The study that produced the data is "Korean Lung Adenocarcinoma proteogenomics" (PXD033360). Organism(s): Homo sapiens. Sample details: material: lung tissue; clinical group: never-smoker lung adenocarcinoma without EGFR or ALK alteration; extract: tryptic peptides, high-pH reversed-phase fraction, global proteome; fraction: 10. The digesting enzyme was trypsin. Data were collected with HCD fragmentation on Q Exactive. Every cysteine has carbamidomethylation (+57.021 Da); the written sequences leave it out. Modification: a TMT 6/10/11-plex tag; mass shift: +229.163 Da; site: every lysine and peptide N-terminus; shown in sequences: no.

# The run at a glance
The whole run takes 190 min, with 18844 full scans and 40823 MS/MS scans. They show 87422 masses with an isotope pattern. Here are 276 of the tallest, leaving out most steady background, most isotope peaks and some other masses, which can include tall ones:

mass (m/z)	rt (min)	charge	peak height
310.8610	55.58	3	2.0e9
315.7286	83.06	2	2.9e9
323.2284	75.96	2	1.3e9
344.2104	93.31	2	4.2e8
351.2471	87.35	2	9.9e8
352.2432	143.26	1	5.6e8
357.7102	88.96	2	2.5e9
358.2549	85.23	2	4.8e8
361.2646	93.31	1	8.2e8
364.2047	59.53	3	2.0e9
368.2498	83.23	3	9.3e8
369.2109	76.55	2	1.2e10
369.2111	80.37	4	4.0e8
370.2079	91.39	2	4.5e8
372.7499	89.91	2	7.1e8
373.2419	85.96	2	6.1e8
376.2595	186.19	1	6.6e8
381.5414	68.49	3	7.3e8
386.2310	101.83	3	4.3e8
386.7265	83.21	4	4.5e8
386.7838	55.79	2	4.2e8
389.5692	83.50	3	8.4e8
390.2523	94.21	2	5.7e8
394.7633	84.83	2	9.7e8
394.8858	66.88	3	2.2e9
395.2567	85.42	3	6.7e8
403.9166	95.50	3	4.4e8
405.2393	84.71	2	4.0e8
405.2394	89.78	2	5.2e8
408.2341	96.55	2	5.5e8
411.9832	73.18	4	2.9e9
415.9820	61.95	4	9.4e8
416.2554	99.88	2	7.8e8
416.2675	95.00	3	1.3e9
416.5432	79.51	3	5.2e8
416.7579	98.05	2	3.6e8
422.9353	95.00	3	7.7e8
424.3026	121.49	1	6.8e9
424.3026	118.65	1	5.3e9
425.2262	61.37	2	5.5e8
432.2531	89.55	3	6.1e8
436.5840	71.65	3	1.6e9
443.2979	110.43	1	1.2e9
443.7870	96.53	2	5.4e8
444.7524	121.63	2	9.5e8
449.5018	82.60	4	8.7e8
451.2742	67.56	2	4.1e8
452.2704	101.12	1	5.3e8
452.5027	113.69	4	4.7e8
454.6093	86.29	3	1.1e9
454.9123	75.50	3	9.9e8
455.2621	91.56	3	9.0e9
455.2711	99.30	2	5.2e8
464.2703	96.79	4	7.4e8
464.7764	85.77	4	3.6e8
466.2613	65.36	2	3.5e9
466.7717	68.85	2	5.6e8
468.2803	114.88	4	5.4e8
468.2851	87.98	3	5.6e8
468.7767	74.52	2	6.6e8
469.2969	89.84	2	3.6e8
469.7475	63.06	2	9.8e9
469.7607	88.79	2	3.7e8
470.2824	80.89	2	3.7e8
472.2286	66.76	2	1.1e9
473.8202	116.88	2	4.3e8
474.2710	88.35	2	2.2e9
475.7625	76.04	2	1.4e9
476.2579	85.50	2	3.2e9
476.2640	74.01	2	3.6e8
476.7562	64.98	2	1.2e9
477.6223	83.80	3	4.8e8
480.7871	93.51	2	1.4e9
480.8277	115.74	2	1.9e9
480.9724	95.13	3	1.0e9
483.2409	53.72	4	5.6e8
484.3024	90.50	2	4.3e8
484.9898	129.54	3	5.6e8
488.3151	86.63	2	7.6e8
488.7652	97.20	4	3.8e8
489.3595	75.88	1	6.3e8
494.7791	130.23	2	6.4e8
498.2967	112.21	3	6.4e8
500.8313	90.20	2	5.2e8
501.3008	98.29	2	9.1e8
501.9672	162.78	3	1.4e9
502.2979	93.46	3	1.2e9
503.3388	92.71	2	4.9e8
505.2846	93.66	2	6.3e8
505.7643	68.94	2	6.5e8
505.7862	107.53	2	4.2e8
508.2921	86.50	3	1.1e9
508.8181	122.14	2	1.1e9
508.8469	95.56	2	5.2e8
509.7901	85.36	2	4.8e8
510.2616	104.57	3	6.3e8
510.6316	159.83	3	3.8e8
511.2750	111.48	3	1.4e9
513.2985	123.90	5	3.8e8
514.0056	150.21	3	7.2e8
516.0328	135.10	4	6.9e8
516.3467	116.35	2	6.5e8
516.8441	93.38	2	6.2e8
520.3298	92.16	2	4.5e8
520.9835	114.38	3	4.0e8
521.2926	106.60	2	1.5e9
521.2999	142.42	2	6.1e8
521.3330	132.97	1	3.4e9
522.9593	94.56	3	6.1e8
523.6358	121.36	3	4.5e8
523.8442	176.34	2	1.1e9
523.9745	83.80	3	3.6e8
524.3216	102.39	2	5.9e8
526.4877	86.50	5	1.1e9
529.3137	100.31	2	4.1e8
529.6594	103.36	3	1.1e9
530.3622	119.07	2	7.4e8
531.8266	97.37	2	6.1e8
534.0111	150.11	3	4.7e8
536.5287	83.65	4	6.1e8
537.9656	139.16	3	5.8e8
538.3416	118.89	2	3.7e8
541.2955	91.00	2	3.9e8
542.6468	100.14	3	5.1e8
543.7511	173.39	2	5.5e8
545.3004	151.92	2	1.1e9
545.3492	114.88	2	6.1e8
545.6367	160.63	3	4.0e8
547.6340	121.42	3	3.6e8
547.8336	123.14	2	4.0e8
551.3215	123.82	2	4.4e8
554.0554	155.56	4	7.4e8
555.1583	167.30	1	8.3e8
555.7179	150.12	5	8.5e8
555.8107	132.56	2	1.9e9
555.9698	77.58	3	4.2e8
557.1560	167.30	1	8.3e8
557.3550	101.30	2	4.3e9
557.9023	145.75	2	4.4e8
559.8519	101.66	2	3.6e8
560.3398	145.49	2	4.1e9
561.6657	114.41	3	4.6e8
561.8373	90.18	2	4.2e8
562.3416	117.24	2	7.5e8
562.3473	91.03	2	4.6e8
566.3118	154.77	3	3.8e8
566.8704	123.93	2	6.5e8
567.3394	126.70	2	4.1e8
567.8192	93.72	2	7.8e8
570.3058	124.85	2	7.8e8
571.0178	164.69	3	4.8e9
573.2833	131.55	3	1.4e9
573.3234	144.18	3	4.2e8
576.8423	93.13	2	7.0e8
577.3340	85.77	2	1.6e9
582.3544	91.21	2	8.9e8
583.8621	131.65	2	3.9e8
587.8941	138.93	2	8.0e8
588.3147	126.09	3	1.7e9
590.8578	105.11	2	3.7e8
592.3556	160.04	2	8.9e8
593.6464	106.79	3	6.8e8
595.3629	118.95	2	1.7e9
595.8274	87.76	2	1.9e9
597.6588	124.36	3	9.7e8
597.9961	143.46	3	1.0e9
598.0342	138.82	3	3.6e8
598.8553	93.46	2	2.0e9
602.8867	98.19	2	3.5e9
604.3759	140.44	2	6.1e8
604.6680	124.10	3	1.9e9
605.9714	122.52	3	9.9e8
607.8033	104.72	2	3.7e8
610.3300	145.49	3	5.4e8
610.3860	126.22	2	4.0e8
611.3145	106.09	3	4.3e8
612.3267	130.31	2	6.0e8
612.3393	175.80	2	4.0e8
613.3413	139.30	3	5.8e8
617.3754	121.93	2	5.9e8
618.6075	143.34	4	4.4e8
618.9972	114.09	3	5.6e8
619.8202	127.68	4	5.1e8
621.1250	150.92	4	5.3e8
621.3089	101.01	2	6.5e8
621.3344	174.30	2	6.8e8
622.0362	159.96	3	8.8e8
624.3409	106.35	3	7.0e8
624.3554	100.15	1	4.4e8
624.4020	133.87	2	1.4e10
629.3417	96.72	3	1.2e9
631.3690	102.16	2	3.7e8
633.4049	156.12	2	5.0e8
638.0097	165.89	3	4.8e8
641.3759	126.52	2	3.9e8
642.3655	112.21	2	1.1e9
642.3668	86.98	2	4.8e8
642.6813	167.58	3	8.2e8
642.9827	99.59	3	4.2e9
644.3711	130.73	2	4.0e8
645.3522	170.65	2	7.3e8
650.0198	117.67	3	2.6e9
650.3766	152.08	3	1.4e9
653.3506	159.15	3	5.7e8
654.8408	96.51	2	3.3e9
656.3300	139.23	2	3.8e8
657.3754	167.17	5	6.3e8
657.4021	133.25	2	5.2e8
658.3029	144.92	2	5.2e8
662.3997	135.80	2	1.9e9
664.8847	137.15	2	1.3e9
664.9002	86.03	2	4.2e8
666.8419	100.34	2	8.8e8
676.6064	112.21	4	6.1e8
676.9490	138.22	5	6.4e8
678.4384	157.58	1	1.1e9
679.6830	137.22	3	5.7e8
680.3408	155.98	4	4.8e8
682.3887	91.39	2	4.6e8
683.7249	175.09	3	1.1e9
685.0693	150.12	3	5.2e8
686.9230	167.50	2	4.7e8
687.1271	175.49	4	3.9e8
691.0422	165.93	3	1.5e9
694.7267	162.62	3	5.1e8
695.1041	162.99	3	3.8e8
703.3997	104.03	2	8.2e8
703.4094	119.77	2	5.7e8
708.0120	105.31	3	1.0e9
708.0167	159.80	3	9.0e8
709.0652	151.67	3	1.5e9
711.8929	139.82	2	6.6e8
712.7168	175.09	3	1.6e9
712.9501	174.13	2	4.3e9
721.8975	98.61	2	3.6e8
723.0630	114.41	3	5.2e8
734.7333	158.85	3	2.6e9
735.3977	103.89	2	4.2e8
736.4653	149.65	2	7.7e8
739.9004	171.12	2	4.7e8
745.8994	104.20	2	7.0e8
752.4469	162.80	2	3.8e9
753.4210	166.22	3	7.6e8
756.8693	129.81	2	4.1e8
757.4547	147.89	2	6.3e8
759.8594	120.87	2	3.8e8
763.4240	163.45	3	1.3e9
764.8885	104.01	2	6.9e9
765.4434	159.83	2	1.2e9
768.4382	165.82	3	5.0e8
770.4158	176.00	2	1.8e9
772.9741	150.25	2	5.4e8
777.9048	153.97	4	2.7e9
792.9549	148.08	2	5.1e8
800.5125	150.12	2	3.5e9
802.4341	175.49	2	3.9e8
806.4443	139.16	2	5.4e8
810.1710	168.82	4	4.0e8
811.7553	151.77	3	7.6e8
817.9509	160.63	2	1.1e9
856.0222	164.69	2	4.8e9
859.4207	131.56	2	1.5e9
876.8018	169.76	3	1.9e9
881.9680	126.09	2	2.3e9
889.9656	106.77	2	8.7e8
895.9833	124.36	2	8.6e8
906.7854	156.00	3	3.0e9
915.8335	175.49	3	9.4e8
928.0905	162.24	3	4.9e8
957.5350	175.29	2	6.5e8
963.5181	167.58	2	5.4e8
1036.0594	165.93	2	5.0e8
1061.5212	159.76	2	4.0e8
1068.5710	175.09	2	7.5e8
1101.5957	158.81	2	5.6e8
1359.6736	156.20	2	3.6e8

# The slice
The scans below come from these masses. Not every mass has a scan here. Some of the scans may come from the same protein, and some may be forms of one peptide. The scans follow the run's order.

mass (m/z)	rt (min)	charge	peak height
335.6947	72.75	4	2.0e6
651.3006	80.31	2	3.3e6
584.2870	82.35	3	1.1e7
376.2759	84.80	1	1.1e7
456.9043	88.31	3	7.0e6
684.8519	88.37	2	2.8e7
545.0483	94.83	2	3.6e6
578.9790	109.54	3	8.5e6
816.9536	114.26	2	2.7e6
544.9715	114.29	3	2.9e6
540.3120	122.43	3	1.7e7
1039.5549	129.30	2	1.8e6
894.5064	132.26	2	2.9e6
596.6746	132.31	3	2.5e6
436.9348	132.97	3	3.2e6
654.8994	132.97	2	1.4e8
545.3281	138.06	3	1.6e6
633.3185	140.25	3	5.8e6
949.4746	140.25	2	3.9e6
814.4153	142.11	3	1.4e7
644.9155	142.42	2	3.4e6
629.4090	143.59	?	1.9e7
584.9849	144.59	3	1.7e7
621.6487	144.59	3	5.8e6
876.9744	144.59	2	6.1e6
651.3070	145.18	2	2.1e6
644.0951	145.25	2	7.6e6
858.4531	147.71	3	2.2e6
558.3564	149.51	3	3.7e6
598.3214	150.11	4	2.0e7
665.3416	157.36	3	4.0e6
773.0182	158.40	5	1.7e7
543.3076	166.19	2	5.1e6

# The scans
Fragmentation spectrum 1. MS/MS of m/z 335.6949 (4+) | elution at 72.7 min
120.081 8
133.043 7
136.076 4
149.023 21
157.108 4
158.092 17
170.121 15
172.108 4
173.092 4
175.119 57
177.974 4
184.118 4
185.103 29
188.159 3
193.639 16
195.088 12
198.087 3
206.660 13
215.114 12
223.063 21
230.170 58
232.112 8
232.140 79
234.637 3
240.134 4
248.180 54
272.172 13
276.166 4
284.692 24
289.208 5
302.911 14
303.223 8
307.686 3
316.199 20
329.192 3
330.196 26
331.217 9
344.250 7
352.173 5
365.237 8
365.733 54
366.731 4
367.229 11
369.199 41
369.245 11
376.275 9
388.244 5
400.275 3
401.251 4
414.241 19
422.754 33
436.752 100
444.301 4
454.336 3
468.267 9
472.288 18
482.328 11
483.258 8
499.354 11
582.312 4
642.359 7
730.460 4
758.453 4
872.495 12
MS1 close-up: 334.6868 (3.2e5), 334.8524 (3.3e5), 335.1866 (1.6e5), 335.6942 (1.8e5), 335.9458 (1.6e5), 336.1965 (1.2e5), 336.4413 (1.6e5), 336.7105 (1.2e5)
Possible identities:
1) RICVNVHGR (confidence 0.99)
Source protein: Kinesin-like protein KIF13B (KIF13B, Q9NQT8)
Explained peaks:
- 175.12: y1
- 232.14: y2
- 369.20: y3
- 185.10: y3++
- 468.27: y4
- 234.64: y4++
- 582.31: y5
- 193.64: b1++
- 499.35: b2
- 330.20: b3++
- 758.45: b4
- 872.50: b5
- 436.75: b5++
- 157.11: y1-H2O
- 158.09: y1-NH3
- 215.11: y2-NH3
- 352.17: y3-NH3
- 482.33: b2-NH3
- 642.36: b3-NH3
- 730.46: a4
- 195.09: int. HG
- 133.04: Imm-C(cam)
- 230.17: intact tag

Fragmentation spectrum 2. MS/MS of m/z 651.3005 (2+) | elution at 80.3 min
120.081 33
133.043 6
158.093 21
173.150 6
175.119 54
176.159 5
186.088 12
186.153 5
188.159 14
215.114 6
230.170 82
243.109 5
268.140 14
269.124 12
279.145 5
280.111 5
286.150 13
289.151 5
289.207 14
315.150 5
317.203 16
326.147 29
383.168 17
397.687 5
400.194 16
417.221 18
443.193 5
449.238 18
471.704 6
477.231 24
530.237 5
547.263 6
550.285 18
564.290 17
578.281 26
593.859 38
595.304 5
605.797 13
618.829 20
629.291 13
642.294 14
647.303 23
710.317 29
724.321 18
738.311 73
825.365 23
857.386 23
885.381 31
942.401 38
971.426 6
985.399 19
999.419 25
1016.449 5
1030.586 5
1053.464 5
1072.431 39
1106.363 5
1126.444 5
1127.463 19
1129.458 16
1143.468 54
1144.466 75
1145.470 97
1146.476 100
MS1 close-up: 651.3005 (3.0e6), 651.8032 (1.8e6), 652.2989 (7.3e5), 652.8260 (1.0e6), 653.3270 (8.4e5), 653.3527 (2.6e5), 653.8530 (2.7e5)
Possible identities:
1) SCTCFGGQR (confidence 0.99)
Source protein: Fibronectin (FN1, P02751)
Explained peaks:
- 175.12: y1
- 417.22: y4
- 564.29: y5
- 724.32: y6
- 825.37: y7
- 985.40: y8
- 317.20: b1
- 477.23: b2
- 578.28: b3
- 738.31: b4
- 885.38: b5
- 942.40: b6
- 999.42: b7
- 158.09: y1-NH3
- 286.15: y2-NH3
- 400.19: y4-NH3
- 547.26: y5-NH3
- 289.21: a1
- 449.24: a2
- 550.29: a3
- 710.32: a4
- 857.39: a5
- 971.43: a7
- 642.29: precursor-H2O++
- 186.09: int. GQ
- 243.11: int. GGQ
- 120.08: Imm-F
- 133.04: Imm-C(cam)
- 230.17: intact tag

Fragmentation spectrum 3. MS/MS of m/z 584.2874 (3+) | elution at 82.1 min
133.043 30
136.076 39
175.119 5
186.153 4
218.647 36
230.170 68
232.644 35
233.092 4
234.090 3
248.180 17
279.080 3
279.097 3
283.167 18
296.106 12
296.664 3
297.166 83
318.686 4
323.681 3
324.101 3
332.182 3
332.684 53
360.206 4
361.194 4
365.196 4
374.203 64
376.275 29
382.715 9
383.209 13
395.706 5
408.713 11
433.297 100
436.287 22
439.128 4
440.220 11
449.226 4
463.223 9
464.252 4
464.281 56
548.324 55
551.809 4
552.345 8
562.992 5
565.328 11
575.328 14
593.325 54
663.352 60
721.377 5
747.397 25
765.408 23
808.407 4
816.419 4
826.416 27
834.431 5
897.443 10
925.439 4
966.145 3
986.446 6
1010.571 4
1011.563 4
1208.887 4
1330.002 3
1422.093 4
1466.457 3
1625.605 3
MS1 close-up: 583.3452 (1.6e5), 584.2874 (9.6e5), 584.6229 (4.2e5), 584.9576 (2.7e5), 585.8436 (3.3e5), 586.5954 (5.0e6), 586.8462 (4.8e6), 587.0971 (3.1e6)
Possible identities:
1) PHEATCYDDGK (confidence 0.99)
Source protein: Fibronectin (FN1, P02751)
Explained peaks:
- 376.28: y1
- 433.30: y2
- 548.32: y3
- 663.35: y4
- 332.18: y4++
- 826.42: y5
- 986.45: y6
- 464.28: b2
- 232.64: b2++
- 593.33: b3
- 297.17: b3++
- 332.68: b4++
- 765.41: b5
- 383.21: b5++
- 925.44: b6
- 463.22: b6++
- 808.41: y5-H2O
- 323.68: b4-H2O++
- 747.40: b5-H2O
- 374.20: b5-H2O++
- 436.29: a2
- 565.33: a3
- 897.44: a6
- 279.10: int. YD
- 296.11: int. CY-CO
- 324.10: int. CY
- 439.13: int. CYD
- 133.04: Imm-C(cam)
- 136.08: Imm-Y
- 230.17: intact tag

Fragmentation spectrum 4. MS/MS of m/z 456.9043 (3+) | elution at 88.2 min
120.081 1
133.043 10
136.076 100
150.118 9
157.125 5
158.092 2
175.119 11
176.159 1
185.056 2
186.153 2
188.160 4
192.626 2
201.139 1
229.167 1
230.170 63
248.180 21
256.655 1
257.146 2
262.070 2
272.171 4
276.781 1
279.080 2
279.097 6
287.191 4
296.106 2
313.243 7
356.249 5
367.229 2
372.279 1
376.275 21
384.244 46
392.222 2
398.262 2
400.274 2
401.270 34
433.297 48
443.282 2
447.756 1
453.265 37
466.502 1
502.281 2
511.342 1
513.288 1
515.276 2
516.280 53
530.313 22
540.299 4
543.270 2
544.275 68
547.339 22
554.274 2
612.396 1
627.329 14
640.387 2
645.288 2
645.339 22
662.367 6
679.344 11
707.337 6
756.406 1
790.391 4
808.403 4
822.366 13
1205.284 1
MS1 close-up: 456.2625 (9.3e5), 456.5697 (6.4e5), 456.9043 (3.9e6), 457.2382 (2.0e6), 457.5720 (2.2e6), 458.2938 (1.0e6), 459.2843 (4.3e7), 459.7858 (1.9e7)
Possible identities:
1) PGCYDNGK (confidence 0.99)
Source protein: Fibronectin (FN1, P02751)
Explained peaks:
- 376.28: y1
- 433.30: y2
- 547.34: y3
- 662.37: y4
- 384.24: b2
- 544.28: b3
- 707.34: b4
- 822.37: b5
- 530.31: y3-NH3
- 645.34: y4-NH3
- 808.40: y5-NH3
- 356.25: a2
- 516.28: a3
- 679.34: a4
- 279.10: int. YD
- 133.04: Imm-C(cam)
- 136.08: Imm-Y
- 230.17: intact tag

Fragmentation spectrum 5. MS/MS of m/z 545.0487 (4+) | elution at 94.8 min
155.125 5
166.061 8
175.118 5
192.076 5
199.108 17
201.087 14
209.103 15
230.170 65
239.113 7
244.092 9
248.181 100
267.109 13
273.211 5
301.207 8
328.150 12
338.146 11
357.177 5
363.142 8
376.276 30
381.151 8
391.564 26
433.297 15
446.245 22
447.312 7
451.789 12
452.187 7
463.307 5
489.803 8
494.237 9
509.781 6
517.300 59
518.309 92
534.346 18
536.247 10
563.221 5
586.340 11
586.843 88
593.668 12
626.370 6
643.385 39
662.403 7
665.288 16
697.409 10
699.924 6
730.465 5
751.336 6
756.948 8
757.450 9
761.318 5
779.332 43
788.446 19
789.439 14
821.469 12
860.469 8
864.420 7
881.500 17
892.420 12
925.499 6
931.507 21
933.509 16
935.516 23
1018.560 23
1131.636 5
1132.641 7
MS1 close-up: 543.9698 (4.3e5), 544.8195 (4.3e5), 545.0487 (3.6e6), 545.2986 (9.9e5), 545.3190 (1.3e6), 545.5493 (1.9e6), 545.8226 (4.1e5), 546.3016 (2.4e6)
Possible identities: not identified

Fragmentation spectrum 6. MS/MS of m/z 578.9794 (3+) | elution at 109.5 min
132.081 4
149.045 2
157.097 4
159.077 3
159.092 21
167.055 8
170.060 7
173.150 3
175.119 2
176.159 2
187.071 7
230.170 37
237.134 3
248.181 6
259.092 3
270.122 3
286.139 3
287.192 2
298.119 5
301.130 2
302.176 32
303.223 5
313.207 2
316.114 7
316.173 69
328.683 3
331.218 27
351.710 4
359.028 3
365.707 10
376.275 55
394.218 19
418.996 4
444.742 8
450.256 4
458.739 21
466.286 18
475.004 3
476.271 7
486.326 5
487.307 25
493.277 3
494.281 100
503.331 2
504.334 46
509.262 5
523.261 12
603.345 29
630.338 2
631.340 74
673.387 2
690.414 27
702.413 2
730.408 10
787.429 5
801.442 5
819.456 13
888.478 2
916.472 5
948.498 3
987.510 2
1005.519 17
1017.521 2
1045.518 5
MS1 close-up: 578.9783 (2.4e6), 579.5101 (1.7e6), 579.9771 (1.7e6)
Possible identities:
1) TYHVGEQ[Deamidated]WQK (confidence 0.99)
Source protein: Fibronectin (FN1, P02751)
Explained peaks:
- 376.28: y1
- 504.33: y2
- 690.41: y3
- 819.46: y4
- 948.50: y5
- 1005.52: y6
- 331.22: b1
- 494.28: b2
- 631.34: b3
- 316.17: b3++
- 730.41: b4
- 365.71: b4++
- 787.43: b5
- 394.22: b5++
- 916.47: b6
- 458.74: b6++
- 1045.52: b7
- 523.26: b7++
- 486.33: y2-H2O
- 487.31: y2-NH3
- 673.39: y3-NH3
- 801.44: y4-H2O
- 987.51: y6-H2O
- 476.27: b2-H2O
- 303.22: a1
- 466.29: a2
- 603.35: a3
- 702.41: a4
- 888.48: a6
- 1017.52: a7
- 157.10: int. VG
- 159.08: int. GE-CO
- 187.07: int. GE
- 237.13: int. HV
- 259.09: int. EQ[Deamidated]
- 286.14: int. VGE
- 301.13: int. YH
- 316.11: int. GEQ[Deamidated]
- 159.09: Imm-W
- 230.17: intact tag

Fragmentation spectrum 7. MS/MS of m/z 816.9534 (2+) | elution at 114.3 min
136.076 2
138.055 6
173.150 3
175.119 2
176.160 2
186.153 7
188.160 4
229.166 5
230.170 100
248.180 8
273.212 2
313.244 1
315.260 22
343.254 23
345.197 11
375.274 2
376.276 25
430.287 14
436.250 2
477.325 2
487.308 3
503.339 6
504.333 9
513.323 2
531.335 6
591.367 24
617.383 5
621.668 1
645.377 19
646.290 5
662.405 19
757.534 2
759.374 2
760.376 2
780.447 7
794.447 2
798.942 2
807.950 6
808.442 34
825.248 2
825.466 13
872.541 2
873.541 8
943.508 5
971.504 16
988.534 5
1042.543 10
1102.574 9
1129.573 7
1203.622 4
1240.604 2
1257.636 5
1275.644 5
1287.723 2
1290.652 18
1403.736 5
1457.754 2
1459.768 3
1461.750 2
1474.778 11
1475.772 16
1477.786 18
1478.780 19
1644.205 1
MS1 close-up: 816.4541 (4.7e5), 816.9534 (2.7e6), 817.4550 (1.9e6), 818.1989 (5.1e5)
Possible identities:
1) ISTNYYASQK (confidence 0.99)
Source protein: Endoplasmin (HSP90B1, P14625)
Explained peaks:
- 376.28: y1
- 504.33: y2
- 591.37: y3
- 662.41: y4
- 825.47: y5
- 988.53: y6
- 1102.57: y7
- 1203.62: y8
- 1290.65: y9
- 343.25: b1
- 430.29: b2
- 531.34: b3
- 645.38: b4
- 808.44: b5
- 971.50: b6
- 1042.54: b7
- 1129.57: b8
- 1257.64: b9
- 487.31: y2-NH3
- 513.32: b3-H2O
- 1240.60: b9-NH3
- 315.26: a1
- 503.34: a3
- 617.38: a4
- 780.45: a5
- 943.51: a6
- 807.95: precursor-H2O++
- 136.08: Imm-Y
- 230.17: intact tag

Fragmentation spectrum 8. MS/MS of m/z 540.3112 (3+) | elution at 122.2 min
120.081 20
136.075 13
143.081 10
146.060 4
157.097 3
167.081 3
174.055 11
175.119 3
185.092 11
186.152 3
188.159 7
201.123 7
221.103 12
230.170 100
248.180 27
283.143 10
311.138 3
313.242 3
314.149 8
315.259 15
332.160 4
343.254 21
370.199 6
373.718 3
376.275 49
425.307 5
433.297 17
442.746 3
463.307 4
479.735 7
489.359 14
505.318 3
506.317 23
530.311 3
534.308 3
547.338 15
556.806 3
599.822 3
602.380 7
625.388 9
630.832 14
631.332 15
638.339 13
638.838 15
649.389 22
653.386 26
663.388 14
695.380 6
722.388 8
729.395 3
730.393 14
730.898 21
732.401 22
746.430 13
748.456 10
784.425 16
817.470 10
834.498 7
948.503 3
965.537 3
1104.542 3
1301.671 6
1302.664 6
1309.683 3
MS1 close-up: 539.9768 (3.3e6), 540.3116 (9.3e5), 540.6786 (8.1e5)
Possible identities:
1) IYFMAGSSRK as its M+1 isotope (confidence 0.99)
Source protein: Endoplasmin (HSP90B1, P14625)
Explained peaks:
- 376.28: y1
- 834.50: y6
- 965.54: y7
- 556.81: y8++
- 638.34: y9++
- 343.25: b1
- 506.32: b2
- 653.39: b3
- 784.43: b4
- 602.38: y3-NH3
- 746.43: y5-NH3
- 373.72: y5-NH3++
- 817.47: y6-NH3
- 948.50: y7-NH3
- 315.26: a1
- 625.39: a3
- 120.08: Imm-F
- 136.08: Imm-Y
- 230.17: intact tag
- 638.84: y9++ isotope

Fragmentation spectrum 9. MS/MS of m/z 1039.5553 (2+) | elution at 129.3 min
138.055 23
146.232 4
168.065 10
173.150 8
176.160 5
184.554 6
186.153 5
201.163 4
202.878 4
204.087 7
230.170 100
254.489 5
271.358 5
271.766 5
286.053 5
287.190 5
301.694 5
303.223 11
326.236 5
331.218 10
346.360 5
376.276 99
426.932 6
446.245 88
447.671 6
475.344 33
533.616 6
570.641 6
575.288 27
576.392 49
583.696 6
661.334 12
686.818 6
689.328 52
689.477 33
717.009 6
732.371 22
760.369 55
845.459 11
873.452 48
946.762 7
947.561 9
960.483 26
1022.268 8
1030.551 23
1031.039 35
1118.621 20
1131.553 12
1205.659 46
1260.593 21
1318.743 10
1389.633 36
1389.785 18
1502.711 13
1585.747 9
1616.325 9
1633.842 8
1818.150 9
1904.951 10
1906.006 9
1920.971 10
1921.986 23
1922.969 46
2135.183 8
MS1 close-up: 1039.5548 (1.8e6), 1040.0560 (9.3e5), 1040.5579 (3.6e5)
Possible identities:
1) TDENALSGNEELTVK (confidence 0.99)
Source protein: Endoplasmin (HSP90B1, P14625)
Explained peaks:
- 376.28: y1
- 475.34: y2
- 576.39: y3
- 689.48: y4
- 947.56: y6
- 1118.62: y8
- 1205.66: y9
- 1318.74: y10
- 1389.79: y11
- 331.22: b1
- 446.25: b2
- 575.29: b3
- 689.33: b4
- 760.37: b5
- 873.45: b6
- 960.48: b7
- 1131.55: b9
- 1260.59: b10
- 1389.63: b11
- 1502.71: b12
- 1585.75: b13-H2O
- 303.22: a1
- 661.33: a4
- 732.37: a5
- 845.46: a6
- 1030.55: precursor-H2O++
- 1031.04: precursor-NH3++
- 230.17: intact tag

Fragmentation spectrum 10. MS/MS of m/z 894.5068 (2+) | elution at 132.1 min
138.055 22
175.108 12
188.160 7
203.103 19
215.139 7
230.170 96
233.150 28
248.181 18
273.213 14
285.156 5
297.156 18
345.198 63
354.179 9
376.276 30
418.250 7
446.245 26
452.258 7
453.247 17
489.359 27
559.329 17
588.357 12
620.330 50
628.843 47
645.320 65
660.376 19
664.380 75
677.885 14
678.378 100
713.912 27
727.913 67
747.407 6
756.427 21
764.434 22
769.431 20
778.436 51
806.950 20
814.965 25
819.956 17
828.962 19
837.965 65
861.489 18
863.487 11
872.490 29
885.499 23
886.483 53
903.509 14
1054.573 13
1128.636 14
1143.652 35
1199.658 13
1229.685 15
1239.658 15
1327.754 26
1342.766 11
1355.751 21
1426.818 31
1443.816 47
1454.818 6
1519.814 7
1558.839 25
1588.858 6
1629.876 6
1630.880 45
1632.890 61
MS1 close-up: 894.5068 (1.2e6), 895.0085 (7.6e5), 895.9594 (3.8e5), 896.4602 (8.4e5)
Possible identities:
1) DTLTSRPAQGVVTTL (confidence 0.99)
Source protein: Fibronectin (FN1, P02751)
Explained peaks:
- 233.15: y2
- 885.50: y9
- 1128.64: y11
- 1229.69: y12
- 1342.77: y13
- 1443.82: y14
- 345.20: b1
- 446.25: b2
- 559.33: b3
- 660.38: b4
- 747.41: b5
- 903.51: b6
- 1199.66: b9
- 628.84: b10++
- 1355.75: b11
- 678.38: b11++
- 1454.82: b12
- 727.91: b12++
- 778.44: b13++
- 828.96: b14++
- 215.14: y2-H2O
- 886.48: b6-NH3
- 1054.57: b8-NH3
- 1239.66: b10-NH3
- 620.33: b10-NH3++
- 769.43: b13-H2O++
- 819.96: b14-H2O++
- 418.25: a2
- 1327.75: a11
- 1426.82: a12
- 175.11: int. TT-CO
- 203.10: int. TT
- 285.16: int. QGV
- 297.16: int. PAQ
- 354.18: int. PAQG
- 453.25: int. PAQGV
- 230.17: intact tag

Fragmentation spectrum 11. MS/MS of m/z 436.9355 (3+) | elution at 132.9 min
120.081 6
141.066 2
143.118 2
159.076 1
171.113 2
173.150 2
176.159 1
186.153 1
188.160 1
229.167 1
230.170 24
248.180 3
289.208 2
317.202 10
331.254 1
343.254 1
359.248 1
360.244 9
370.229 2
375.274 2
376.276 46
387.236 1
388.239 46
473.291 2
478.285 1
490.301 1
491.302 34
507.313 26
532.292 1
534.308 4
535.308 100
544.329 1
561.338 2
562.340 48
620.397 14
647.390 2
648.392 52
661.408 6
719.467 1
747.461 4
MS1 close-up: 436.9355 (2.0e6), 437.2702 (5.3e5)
Possible identities:
1) SAFLVADK (confidence 0.99)
Source protein: Endoplasmin (HSP90B1, P14625)
Explained peaks:
- 376.28: y1
- 491.30: y2
- 562.34: y3
- 661.41: y4
- 317.20: b1
- 388.24: b2
- 535.31: b3
- 648.39: b4
- 747.46: b5
- 359.25: y1-NH3
- 473.29: y2-H2O
- 544.33: y3-H2O
- 370.23: b2-H2O
- 289.21: a1
- 360.24: a2
- 507.31: a3
- 620.40: a4
- 719.47: a5
- 143.12: int. VA-CO
- 171.11: int. VA
- 120.08: Imm-F
- 230.17: intact tag

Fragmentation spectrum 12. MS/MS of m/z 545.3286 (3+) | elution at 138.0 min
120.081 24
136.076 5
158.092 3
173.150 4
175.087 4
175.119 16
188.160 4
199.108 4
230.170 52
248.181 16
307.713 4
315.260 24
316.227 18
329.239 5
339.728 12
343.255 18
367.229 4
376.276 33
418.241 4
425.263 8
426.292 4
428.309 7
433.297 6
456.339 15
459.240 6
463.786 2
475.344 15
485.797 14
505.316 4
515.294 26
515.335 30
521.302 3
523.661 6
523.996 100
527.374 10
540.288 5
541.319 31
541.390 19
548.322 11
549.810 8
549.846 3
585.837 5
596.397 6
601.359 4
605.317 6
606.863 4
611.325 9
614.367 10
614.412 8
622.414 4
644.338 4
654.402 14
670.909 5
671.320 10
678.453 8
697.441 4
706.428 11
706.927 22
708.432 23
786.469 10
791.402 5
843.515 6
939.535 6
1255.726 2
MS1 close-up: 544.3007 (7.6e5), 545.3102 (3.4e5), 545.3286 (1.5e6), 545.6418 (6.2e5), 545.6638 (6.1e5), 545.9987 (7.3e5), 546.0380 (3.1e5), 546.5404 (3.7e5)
Possible identities:
1) IM[Oxidation]DLLGDRVK (confidence 0.98)
Source protein: Amine oxidase [flavin-containing] B (MAOB, P27338)
Explained peaks:
- 376.28: y1
- 475.34: y2
- 316.23: y3++
- 515.34: y7++
- 343.26: b1
- 605.32: b3
- 307.71: y3-NH3++
- 786.47: y5-NH3
- 426.29: b2-CH4SO
- 541.32: b3-CH4SO
- 654.40: b4-CH4SO
- 939.54: b7-CH4SO
- 315.26: a1
- 524.00: precursor-CH4SO+++
- 230.17: intact tag

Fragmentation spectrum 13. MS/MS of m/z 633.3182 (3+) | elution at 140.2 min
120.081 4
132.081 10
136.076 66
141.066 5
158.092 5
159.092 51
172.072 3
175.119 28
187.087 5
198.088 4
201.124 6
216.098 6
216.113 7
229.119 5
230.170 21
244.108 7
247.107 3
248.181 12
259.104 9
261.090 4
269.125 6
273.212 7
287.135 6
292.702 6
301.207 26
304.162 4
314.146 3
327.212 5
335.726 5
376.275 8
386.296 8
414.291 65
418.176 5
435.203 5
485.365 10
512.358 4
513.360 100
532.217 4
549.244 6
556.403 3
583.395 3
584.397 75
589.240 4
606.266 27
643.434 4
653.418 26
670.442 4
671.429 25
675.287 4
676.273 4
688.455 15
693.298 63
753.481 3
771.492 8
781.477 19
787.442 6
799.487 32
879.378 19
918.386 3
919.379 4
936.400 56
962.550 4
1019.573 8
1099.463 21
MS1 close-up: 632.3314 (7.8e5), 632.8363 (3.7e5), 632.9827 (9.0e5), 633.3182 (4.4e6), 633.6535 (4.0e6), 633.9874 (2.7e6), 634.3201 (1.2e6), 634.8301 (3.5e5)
Possible identities:
1) ALVASQYGWSGNMER (confidence 0.99)
Source protein: Endoplasmin (HSP90B1, P14625) (or a close relative)
Explained peaks:
- 175.12: y1
- 304.16: y2
- 435.20: y3
- 549.24: y4
- 606.27: y5
- 693.30: y6
- 879.38: y7
- 936.40: y8
- 1099.46: y9
- 301.21: b1
- 414.29: b2
- 513.36: b3
- 584.40: b4
- 671.43: b5
- 799.49: b6
- 962.55: b7
- 1019.57: b8
- 158.09: y1-NH3
- 287.14: y2-NH3
- 418.18: y3-NH3
- 532.22: y4-NH3
- 589.24: y5-NH3
- 675.29: y6-H2O
- 676.27: y6-NH3
- 918.39: y8-H2O
- 919.38: y8-NH3
- 653.42: b5-H2O
- 781.48: b6-H2O
- 273.21: a1
- 386.30: a2
- 485.37: a3
- 556.40: a4
- 643.43: a5
- 771.49: a6
- 172.07: int. GN
- 198.09: int. SQ-H2O
- 216.10: int. SQ
- 216.11: int. GW-CO
- 244.11: int. GW
- 259.10: int. SGN
- 261.09: int. ME
- 136.08: Imm-Y
- 159.09: Imm-W
- 230.17: intact tag

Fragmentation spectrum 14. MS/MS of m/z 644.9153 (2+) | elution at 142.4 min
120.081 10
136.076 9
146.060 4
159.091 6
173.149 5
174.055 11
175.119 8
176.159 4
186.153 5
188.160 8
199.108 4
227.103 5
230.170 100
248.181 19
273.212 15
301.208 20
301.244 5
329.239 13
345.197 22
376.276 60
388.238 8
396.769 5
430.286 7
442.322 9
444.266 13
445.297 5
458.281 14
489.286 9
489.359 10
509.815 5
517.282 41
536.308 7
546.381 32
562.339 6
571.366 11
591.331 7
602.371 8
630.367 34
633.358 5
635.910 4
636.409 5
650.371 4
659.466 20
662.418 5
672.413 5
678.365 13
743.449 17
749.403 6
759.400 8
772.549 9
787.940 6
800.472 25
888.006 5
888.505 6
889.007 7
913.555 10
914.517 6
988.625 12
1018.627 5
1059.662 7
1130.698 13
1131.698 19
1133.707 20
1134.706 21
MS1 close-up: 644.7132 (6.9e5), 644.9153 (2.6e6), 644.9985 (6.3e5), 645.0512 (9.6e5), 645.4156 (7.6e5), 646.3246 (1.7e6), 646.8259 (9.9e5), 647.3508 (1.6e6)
Possible identities:
1) ASEILGLK (confidence 0.99)
Source protein: Leucine zipper putative tumor suppressor 1 (LZTS1, Q9Y250)
Explained peaks:
- 376.28: y1
- 489.36: y2
- 546.38: y3
- 659.47: y4
- 772.55: y5
- 988.63: y7
- 301.21: b1
- 388.24: b2
- 517.28: b3
- 630.37: b4
- 743.45: b5
- 800.47: b6
- 913.56: b7
- 273.21: a1
- 489.29: a3
- 602.37: a4
- 635.91: precursor-H2O++
- 230.17: intact tag
- 636.41: precursor-H2O++ isotope

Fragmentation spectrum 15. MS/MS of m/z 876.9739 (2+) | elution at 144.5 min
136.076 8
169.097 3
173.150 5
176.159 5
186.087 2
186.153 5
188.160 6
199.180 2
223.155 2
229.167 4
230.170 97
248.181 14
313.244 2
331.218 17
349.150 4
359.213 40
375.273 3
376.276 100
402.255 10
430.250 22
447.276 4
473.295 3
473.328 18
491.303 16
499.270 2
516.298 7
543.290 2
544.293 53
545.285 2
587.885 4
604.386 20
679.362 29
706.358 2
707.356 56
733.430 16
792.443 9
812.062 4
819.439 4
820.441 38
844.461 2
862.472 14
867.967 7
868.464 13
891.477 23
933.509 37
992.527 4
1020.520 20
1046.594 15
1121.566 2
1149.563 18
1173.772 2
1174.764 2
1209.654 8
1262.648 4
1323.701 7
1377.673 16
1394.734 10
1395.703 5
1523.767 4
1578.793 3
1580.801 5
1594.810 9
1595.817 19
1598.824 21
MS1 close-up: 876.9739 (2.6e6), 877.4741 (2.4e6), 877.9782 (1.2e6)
Possible identities:
1) EANYIAEELDK (confidence 0.99)
Source protein: Kinesin-like protein KIF13B (KIF13B, Q9NQT8)
Explained peaks:
- 376.28: y1
- 491.30: y2
- 604.39: y3
- 733.43: y4
- 862.47: y5
- 933.51: y6
- 1046.59: y7
- 1209.65: y8
- 1323.70: y9
- 1394.73: y10
- 359.21: b1
- 430.25: b2
- 544.29: b3
- 707.36: b4
- 820.44: b5
- 891.48: b6
- 1020.52: b7
- 1149.56: b8
- 1262.65: b9
- 1377.67: b10
- 473.30: y2-H2O
- 844.46: y5-H2O
- 331.22: a1
- 402.26: a2
- 516.30: a3
- 679.36: a4
- 792.44: a5
- 992.53: a7
- 1121.57: a8
- 867.97: precursor-H2O++
- 868.46: precursor-NH3++
- 186.09: int. AN
- 349.15: int. ANY
- 136.08: Imm-Y
- 230.17: intact tag

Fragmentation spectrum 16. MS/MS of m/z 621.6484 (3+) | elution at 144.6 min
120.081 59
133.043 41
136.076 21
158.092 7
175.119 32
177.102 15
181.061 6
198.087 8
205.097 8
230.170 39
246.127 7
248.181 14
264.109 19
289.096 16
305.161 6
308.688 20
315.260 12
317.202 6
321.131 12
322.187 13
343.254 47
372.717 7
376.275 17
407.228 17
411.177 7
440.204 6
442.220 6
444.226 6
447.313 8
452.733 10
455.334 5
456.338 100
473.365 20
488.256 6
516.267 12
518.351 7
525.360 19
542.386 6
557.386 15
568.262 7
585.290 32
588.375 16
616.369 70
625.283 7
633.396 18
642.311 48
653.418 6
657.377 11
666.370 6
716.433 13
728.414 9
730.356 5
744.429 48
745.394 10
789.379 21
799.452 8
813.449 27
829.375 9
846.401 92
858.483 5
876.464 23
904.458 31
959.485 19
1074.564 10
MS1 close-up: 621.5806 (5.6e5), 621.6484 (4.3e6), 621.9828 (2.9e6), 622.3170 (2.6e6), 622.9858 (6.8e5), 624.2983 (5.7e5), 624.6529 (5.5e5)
Possible identities:
1) LLCQCLGFGS[Dehydrated]GHFR (confidence 0.90)
Source protein: Fibronectin (FN1, P02751)
Explained peaks:
- 175.12: y1
- 322.19: y2
- 516.27: y4
- 585.29: y5
- 642.31: y6
- 789.38: y7
- 846.40: y8
- 959.49: y9
- 343.25: b1
- 456.34: b2
- 616.37: b3
- 744.43: b4
- 904.46: b5
- 1074.56: b7
- 158.09: y1-NH3
- 305.16: y2-NH3
- 442.22: y3-NH3
- 568.26: y5-NH3
- 625.28: y6-NH3
- 829.38: y8-NH3
- 315.26: a1
- 588.38: a3
- 716.43: a4
- 876.46: a5
- 177.10: int. GF-CO
- 205.10: int. GF
- 264.11: int. S[Dehydrated]GH
- 289.10: int. CQ
- 321.13: int. GS[Dehydrated]GH
- 411.18: int. S[Dehydrated]GHF
- 120.08: Imm-F
- 133.04: Imm-C(cam)
- 230.17: intact tag

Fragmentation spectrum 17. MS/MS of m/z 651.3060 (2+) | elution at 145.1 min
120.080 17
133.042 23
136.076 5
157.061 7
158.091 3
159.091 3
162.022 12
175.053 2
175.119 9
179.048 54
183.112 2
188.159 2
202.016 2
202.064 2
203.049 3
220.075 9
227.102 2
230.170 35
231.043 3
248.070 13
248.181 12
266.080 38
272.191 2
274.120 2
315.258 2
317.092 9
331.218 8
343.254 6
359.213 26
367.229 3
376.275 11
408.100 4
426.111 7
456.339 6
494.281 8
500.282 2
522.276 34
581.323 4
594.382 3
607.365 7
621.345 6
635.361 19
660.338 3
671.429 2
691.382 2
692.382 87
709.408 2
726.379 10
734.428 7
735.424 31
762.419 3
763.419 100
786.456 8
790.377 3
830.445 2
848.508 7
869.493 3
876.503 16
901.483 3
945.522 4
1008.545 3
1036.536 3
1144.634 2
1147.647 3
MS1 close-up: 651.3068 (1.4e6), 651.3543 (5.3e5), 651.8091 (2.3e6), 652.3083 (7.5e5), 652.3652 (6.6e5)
Possible identities:
1) EYLGAICSC (confidence 0.99)
Source protein: Fibronectin (FN1, P02751)
Explained peaks:
- 179.05: y1
- 266.08: y2
- 426.11: y3
- 359.21: b1
- 522.28: b2
- 635.36: b3
- 692.38: b4
- 763.42: b5
- 876.50: b6
- 1036.54: b7
- 248.07: y2-H2O
- 408.10: y3-H2O
- 331.22: a1
- 494.28: a2
- 607.37: a3
- 735.42: a5
- 848.51: a6
- 1008.55: a7
- 274.12: int. IC
- 133.04: Imm-C(cam)
- 136.08: Imm-Y
- 230.17: intact tag

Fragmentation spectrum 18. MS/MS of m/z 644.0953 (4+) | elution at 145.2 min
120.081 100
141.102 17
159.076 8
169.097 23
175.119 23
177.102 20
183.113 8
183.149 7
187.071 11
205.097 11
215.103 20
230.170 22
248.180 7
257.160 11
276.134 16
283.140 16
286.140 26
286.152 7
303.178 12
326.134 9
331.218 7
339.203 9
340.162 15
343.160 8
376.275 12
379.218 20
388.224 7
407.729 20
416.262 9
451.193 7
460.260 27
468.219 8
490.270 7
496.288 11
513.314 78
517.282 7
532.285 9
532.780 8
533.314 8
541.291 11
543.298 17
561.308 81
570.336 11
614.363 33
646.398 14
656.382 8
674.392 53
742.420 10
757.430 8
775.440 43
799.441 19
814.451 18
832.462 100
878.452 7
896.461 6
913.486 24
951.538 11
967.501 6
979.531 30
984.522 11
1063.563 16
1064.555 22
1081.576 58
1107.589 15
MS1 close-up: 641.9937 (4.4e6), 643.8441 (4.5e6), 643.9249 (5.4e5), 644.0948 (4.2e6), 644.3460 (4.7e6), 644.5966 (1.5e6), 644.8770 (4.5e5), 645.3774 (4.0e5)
Possible identities:
1) TETITGFQVDAVPANGQTPIQR as its M+1 isotope (confidence 0.99)
Source protein: Fibronectin (FN1, P02751)
Explained peaks:
- 175.12: y1
- 303.18: y2
- 416.26: y3
- 513.31: y4
- 257.16: y4++
- 614.36: y5
- 742.42: y6
- 799.44: y7
- 913.49: y8
- 984.52: y9
- 1081.58: y10
- 541.29: y10++
- 331.22: b1
- 460.26: b2
- 561.31: b3
- 674.39: b4
- 775.44: b5
- 832.46: b6
- 979.53: b7
- 1107.59: b8
- 286.15: y2-NH3
- 496.29: y4-NH3
- 896.46: y8-NH3
- 967.50: y9-NH3
- 1063.56: y10-H2O
- 1064.56: y10-NH3
- 532.29: y10-H2O++
- 532.78: y10-NH3++
- 543.30: b3-H2O
- 656.38: b4-H2O
- 757.43: b5-H2O
- 814.45: b6-H2O
- 533.31: a3
- 646.40: a4
- 951.54: a7
- 141.10: int. PA-CO
- 159.08: int. TG
- 169.10: int. PA
- 177.10: int. GF-CO
- 187.07: int. DA
- 205.10: int. GF
- 215.10: int. VD
- 276.13: int. FQ
- 283.14: int. PAN
- 286.14: int. VDA
- 339.20: int. PIQ
- 340.16: int. PANG
- 343.16: int. QVD
- 468.22: int. PANGQ
- 120.08: Imm-F
- 230.17: intact tag

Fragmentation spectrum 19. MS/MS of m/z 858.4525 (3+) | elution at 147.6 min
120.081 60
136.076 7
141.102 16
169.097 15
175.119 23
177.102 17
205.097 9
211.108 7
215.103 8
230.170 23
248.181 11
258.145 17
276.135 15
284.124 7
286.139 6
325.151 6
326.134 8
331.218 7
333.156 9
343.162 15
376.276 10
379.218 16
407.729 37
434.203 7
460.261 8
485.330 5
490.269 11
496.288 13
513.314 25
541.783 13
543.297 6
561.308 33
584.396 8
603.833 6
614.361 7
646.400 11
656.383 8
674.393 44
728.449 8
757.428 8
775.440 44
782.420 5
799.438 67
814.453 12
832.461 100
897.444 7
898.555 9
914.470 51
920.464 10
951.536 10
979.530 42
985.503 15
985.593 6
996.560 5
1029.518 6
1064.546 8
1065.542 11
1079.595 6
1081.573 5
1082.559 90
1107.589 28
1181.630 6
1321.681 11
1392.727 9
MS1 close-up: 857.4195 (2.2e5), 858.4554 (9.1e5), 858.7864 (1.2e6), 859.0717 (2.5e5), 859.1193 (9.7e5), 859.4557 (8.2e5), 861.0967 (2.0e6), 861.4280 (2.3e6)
Possible identities:
1) TETITGFQVDAVPAN[Deamidated]GQTPIQR (confidence 0.99)
Source protein: Fibronectin (FN1, P02751)
Explained peaks:
- 175.12: y1
- 513.31: y4
- 614.36: y5
- 799.44: y7
- 914.47: y8
- 985.50: y9
- 1082.56: y10
- 541.78: y10++
- 1181.63: y11
- 331.22: b1
- 460.26: b2
- 561.31: b3
- 674.39: b4
- 775.44: b5
- 832.46: b6
- 979.53: b7
- 1107.59: b8
- 1321.68: b10
- 1392.73: b11
- 496.29: y4-NH3
- 782.42: y7-NH3
- 897.44: y8-NH3
- 1064.55: y10-H2O
- 1065.54: y10-NH3
- 543.30: b3-H2O
- 656.38: b4-H2O
- 757.43: b5-H2O
- 814.45: b6-H2O
- 646.40: a4
- 951.54: a7
- 1079.60: a8
- 141.10: int. PA-CO
- 169.10: int. PA
- 177.10: int. GF-CO
- 205.10: int. GF
- 215.10: int. VD
- 276.14: int. FQ
- 284.12: int. PAN[Deamidated]
- 286.14: int. VDA
- 333.16: int. GFQ
- 343.16: int. QVD
- 434.20: int. TGFQ
- 120.08: Imm-F
- 230.17: intact tag

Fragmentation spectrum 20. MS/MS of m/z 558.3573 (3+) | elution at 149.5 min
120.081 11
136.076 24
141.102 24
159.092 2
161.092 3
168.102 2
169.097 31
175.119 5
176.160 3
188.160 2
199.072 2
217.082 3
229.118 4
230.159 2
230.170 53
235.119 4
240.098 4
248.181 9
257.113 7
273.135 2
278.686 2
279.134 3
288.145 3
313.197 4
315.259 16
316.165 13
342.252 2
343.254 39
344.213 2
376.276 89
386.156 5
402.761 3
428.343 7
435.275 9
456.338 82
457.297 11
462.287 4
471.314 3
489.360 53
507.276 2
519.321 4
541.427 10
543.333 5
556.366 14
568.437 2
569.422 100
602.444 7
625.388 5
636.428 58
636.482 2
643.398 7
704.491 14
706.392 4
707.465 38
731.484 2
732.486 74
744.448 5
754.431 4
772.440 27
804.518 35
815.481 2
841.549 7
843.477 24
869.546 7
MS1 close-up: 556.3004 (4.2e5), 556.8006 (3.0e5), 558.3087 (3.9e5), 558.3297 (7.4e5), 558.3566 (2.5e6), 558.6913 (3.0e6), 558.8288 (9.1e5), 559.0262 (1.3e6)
Possible identities:
1) ILIYHPAFIK (confidence 0.99)
Source protein: CMP-N-acetylneuraminate-beta-galactosamide-alpha-2,3-sialyltransferase 1 (ST3GAL1, Q11201)
Explained peaks:
- 376.28: y1
- 489.36: y2
- 636.43: y3
- 707.47: y4
- 804.52: y5
- 402.76: y5++
- 343.25: b1
- 456.34: b2
- 569.42: b3
- 732.49: b4
- 869.55: b5
- 435.28: b5++
- 519.32: b7++
- 315.26: a1
- 428.34: a2
- 541.43: a3
- 704.49: a4
- 841.55: a5
- 141.10: int. PA-CO
- 169.10: int. PA
- 235.12: int. HP
- 316.17: int. PAF
- 120.08: Imm-F
- 136.08: Imm-Y
- 230.17: intact tag

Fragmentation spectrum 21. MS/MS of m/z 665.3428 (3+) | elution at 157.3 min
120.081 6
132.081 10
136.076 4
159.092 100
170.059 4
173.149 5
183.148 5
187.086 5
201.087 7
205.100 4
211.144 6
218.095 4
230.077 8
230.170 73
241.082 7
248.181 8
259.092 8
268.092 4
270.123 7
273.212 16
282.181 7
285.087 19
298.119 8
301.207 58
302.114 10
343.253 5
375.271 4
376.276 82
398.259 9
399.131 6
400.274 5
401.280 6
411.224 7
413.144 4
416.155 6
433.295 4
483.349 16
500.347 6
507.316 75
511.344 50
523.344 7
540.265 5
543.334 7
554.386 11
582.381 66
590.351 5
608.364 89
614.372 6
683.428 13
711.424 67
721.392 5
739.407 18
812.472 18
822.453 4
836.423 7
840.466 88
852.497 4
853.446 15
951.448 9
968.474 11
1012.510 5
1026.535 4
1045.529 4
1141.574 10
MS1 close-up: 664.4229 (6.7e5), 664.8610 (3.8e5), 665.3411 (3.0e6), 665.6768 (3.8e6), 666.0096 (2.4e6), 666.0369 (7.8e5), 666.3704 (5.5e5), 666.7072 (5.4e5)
Possible identities:
1) APLAEEWDNMTMK (confidence 0.99)
Source protein: Amine oxidase [flavin-containing] B (MAOB, P27338)
Explained peaks:
- 376.28: y1
- 507.32: y2
- 608.36: y3
- 739.41: y4
- 853.45: y5
- 968.47: y6
- 301.21: b1
- 398.26: b2
- 511.34: b3
- 582.38: b4
- 711.42: b5
- 840.47: b6
- 1141.57: b8
- 590.35: y3-H2O
- 721.39: y4-H2O
- 836.42: y5-NH3
- 951.45: y6-NH3
- 822.45: b6-H2O
- 273.21: a1
- 483.35: a3
- 554.39: a4
- 683.43: a5
- 812.47: a6
- 183.15: int. PL-CO
- 201.09: int. AE
- 211.14: int. PL
- 230.08: int. DN
- 241.08: int. EE-H2O
- 259.09: int. EE
- 282.18: int. PLA
- 302.11: int. WD
- 411.22: int. PLAE
- 416.16: int. WDN
- 540.27: int. PLAEE
- 159.09: Imm-W
- 230.17: intact tag

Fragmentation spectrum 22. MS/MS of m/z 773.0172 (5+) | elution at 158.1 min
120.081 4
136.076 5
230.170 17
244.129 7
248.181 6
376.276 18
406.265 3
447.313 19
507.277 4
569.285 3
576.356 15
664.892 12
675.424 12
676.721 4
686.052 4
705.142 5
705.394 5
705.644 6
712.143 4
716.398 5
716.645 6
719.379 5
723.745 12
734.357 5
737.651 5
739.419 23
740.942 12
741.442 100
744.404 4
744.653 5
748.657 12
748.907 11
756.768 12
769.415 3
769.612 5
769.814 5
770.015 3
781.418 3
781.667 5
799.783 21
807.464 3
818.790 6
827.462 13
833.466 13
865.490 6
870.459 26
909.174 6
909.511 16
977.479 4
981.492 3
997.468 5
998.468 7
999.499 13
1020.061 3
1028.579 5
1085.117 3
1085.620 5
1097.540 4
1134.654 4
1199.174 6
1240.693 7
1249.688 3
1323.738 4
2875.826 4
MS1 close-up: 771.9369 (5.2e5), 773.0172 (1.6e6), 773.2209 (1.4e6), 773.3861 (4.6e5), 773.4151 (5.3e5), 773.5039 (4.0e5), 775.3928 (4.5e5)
Possible identities:
1) LERPVIYIDQTRENVLVETLNHEMYEAK (confidence 0.90)
Source protein: Amine oxidase [flavin-containing] B (MAOB, P27338)
Explained peaks:
- 376.28: y1
- 447.31: y2
- 576.36: y3
- 739.42: y4
- 870.46: y5
- 999.50: y6
- 664.89: b9++
- 1028.58: b15++
- 686.05: b15+++
- 1085.12: b16++
- 723.75: b16+++
- 1134.65: b17++
- 756.77: b17+++
- 1199.17: b18++
- 799.78: b18+++
- 1249.69: b19++
- 833.47: b19+++
- 909.17: b21+++
- 981.49: y6-H2O
- 1020.06: b15-NH3++
- 1240.69: b19-H2O++
- 769.42: precursor-H2O^5
- 769.61: precursor-NH3^5
- 136.08: Imm-Y
- 230.17: intact tag
- 769.81: precursor-NH3^5 isotope
- 770.02: precursor-NH3^5 2nd isotope
- 909.51: b21+++ isotope
- 1085.62: b16++ isotope

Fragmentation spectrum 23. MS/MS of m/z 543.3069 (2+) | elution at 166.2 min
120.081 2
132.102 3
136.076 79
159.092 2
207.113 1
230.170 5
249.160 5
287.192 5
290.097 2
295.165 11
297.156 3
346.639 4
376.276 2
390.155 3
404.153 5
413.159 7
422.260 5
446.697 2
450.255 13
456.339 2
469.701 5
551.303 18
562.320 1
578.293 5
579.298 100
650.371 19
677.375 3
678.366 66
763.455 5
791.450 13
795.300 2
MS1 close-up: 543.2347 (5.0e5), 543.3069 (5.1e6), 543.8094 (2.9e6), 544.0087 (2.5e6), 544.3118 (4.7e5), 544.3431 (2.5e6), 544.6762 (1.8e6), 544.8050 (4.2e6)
Possible identities:
1) GYEVIYL (confidence 0.99)
Source protein: Endoplasmin (HSP90B1, P14625) (or a close relative)
Explained peaks:
- 132.10: y1
- 295.17: y2
- 287.19: b1
- 450.26: b2
- 579.30: b3
- 678.37: b4
- 791.45: b5
- 422.26: a2
- 551.30: a3
- 650.37: a4
- 763.46: a5
- 136.08: Imm-Y
- 230.17: intact tag

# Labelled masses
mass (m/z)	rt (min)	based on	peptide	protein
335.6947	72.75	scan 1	RICVNVHGR	KIF13B
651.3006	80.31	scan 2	SCTCFGGQR	FN1
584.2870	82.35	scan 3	PHEATCYDDGK	FN1
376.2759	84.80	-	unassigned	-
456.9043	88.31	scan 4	PGCYDNGK	FN1
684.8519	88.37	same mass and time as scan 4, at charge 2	PGCYDNGK	FN1
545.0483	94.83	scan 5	unassigned	-
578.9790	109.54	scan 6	TYHVGEQ[Deamidated]WQK	FN1
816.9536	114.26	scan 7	ISTNYYASQK	HSP90B1
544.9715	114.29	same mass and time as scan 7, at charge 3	ISTNYYASQK	HSP90B1
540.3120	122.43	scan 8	IYFMAGSSRK as its M+1 isotope	HSP90B1
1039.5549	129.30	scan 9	TDENALSGNEELTVK	HSP90B1
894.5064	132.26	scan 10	DTLTSRPAQGVVTTL	FN1
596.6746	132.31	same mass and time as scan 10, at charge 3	DTLTSRPAQGVVTTL	FN1
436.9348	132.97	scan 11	SAFLVADK	HSP90B1
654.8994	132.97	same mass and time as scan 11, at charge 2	SAFLVADK	HSP90B1
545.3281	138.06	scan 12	IM[Oxidation]DLLGDRVK	MAOB
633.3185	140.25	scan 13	ALVASQYGWSGNMER	HSP90B1 (or a close relative)
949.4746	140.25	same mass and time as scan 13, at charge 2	ALVASQYGWSGNMER	HSP90B1 (or a close relative)
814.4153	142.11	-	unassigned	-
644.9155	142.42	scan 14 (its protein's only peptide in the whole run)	ASEILGLK	LZTS1 (rests on one peptide)
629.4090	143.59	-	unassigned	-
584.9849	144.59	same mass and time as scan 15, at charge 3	EANYIAEELDK	KIF13B
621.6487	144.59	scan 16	LLCQCLGFGS[Dehydrated]GHFR	FN1
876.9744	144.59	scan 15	EANYIAEELDK	KIF13B
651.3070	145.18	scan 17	EYLGAICSC	FN1
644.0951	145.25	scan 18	TETITGFQVDAVPANGQTPIQR as its M+1 isotope	FN1
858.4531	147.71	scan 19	TETITGFQVDAVPAN[Deamidated]GQTPIQR	FN1
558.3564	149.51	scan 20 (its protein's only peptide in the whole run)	ILIYHPAFIK	ST3GAL1 (rests on one peptide)
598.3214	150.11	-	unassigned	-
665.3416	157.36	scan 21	APLAEEWDNMTMK	MAOB
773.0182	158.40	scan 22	LERPVIYIDQTRENVLVETLNHEMYEAK	MAOB
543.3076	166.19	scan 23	GYEVIYL	HSP90B1 (or a close relative)

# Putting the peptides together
- Scans 1 and 15: 2 peptides of Kinesin-like protein KIF13B (KIF13B, Q9NQT8). These scans cover residues 699-709 and 1270-1278 of its 1826 residues.
- Scans 2, 3, 4, 6, 10, 16, 17, 18 and 19: 8 peptides of Fibronectin (FN1, P02751). These scans cover residues 50-57, 1888-1902, 1929-1950, 2322-2335 and 2381-2417 of its 2477 residues.
- Scans 7, 8, 9, 11, 13 and 23: 6 peptides of Endoplasmin (HSP90B1, P14625). These scans cover residues 121-135, 201-208, 538-547, 562-568, 646-660 and 673-682 of its 803 residues. 2 of the peptides could also come from a close relative.
- Scans 12, 21 and 22: 3 peptides of Amine oxidase [flavin-containing] B (MAOB, P27338). These scans cover residues 137-149 and 221-258 of its 520 residues.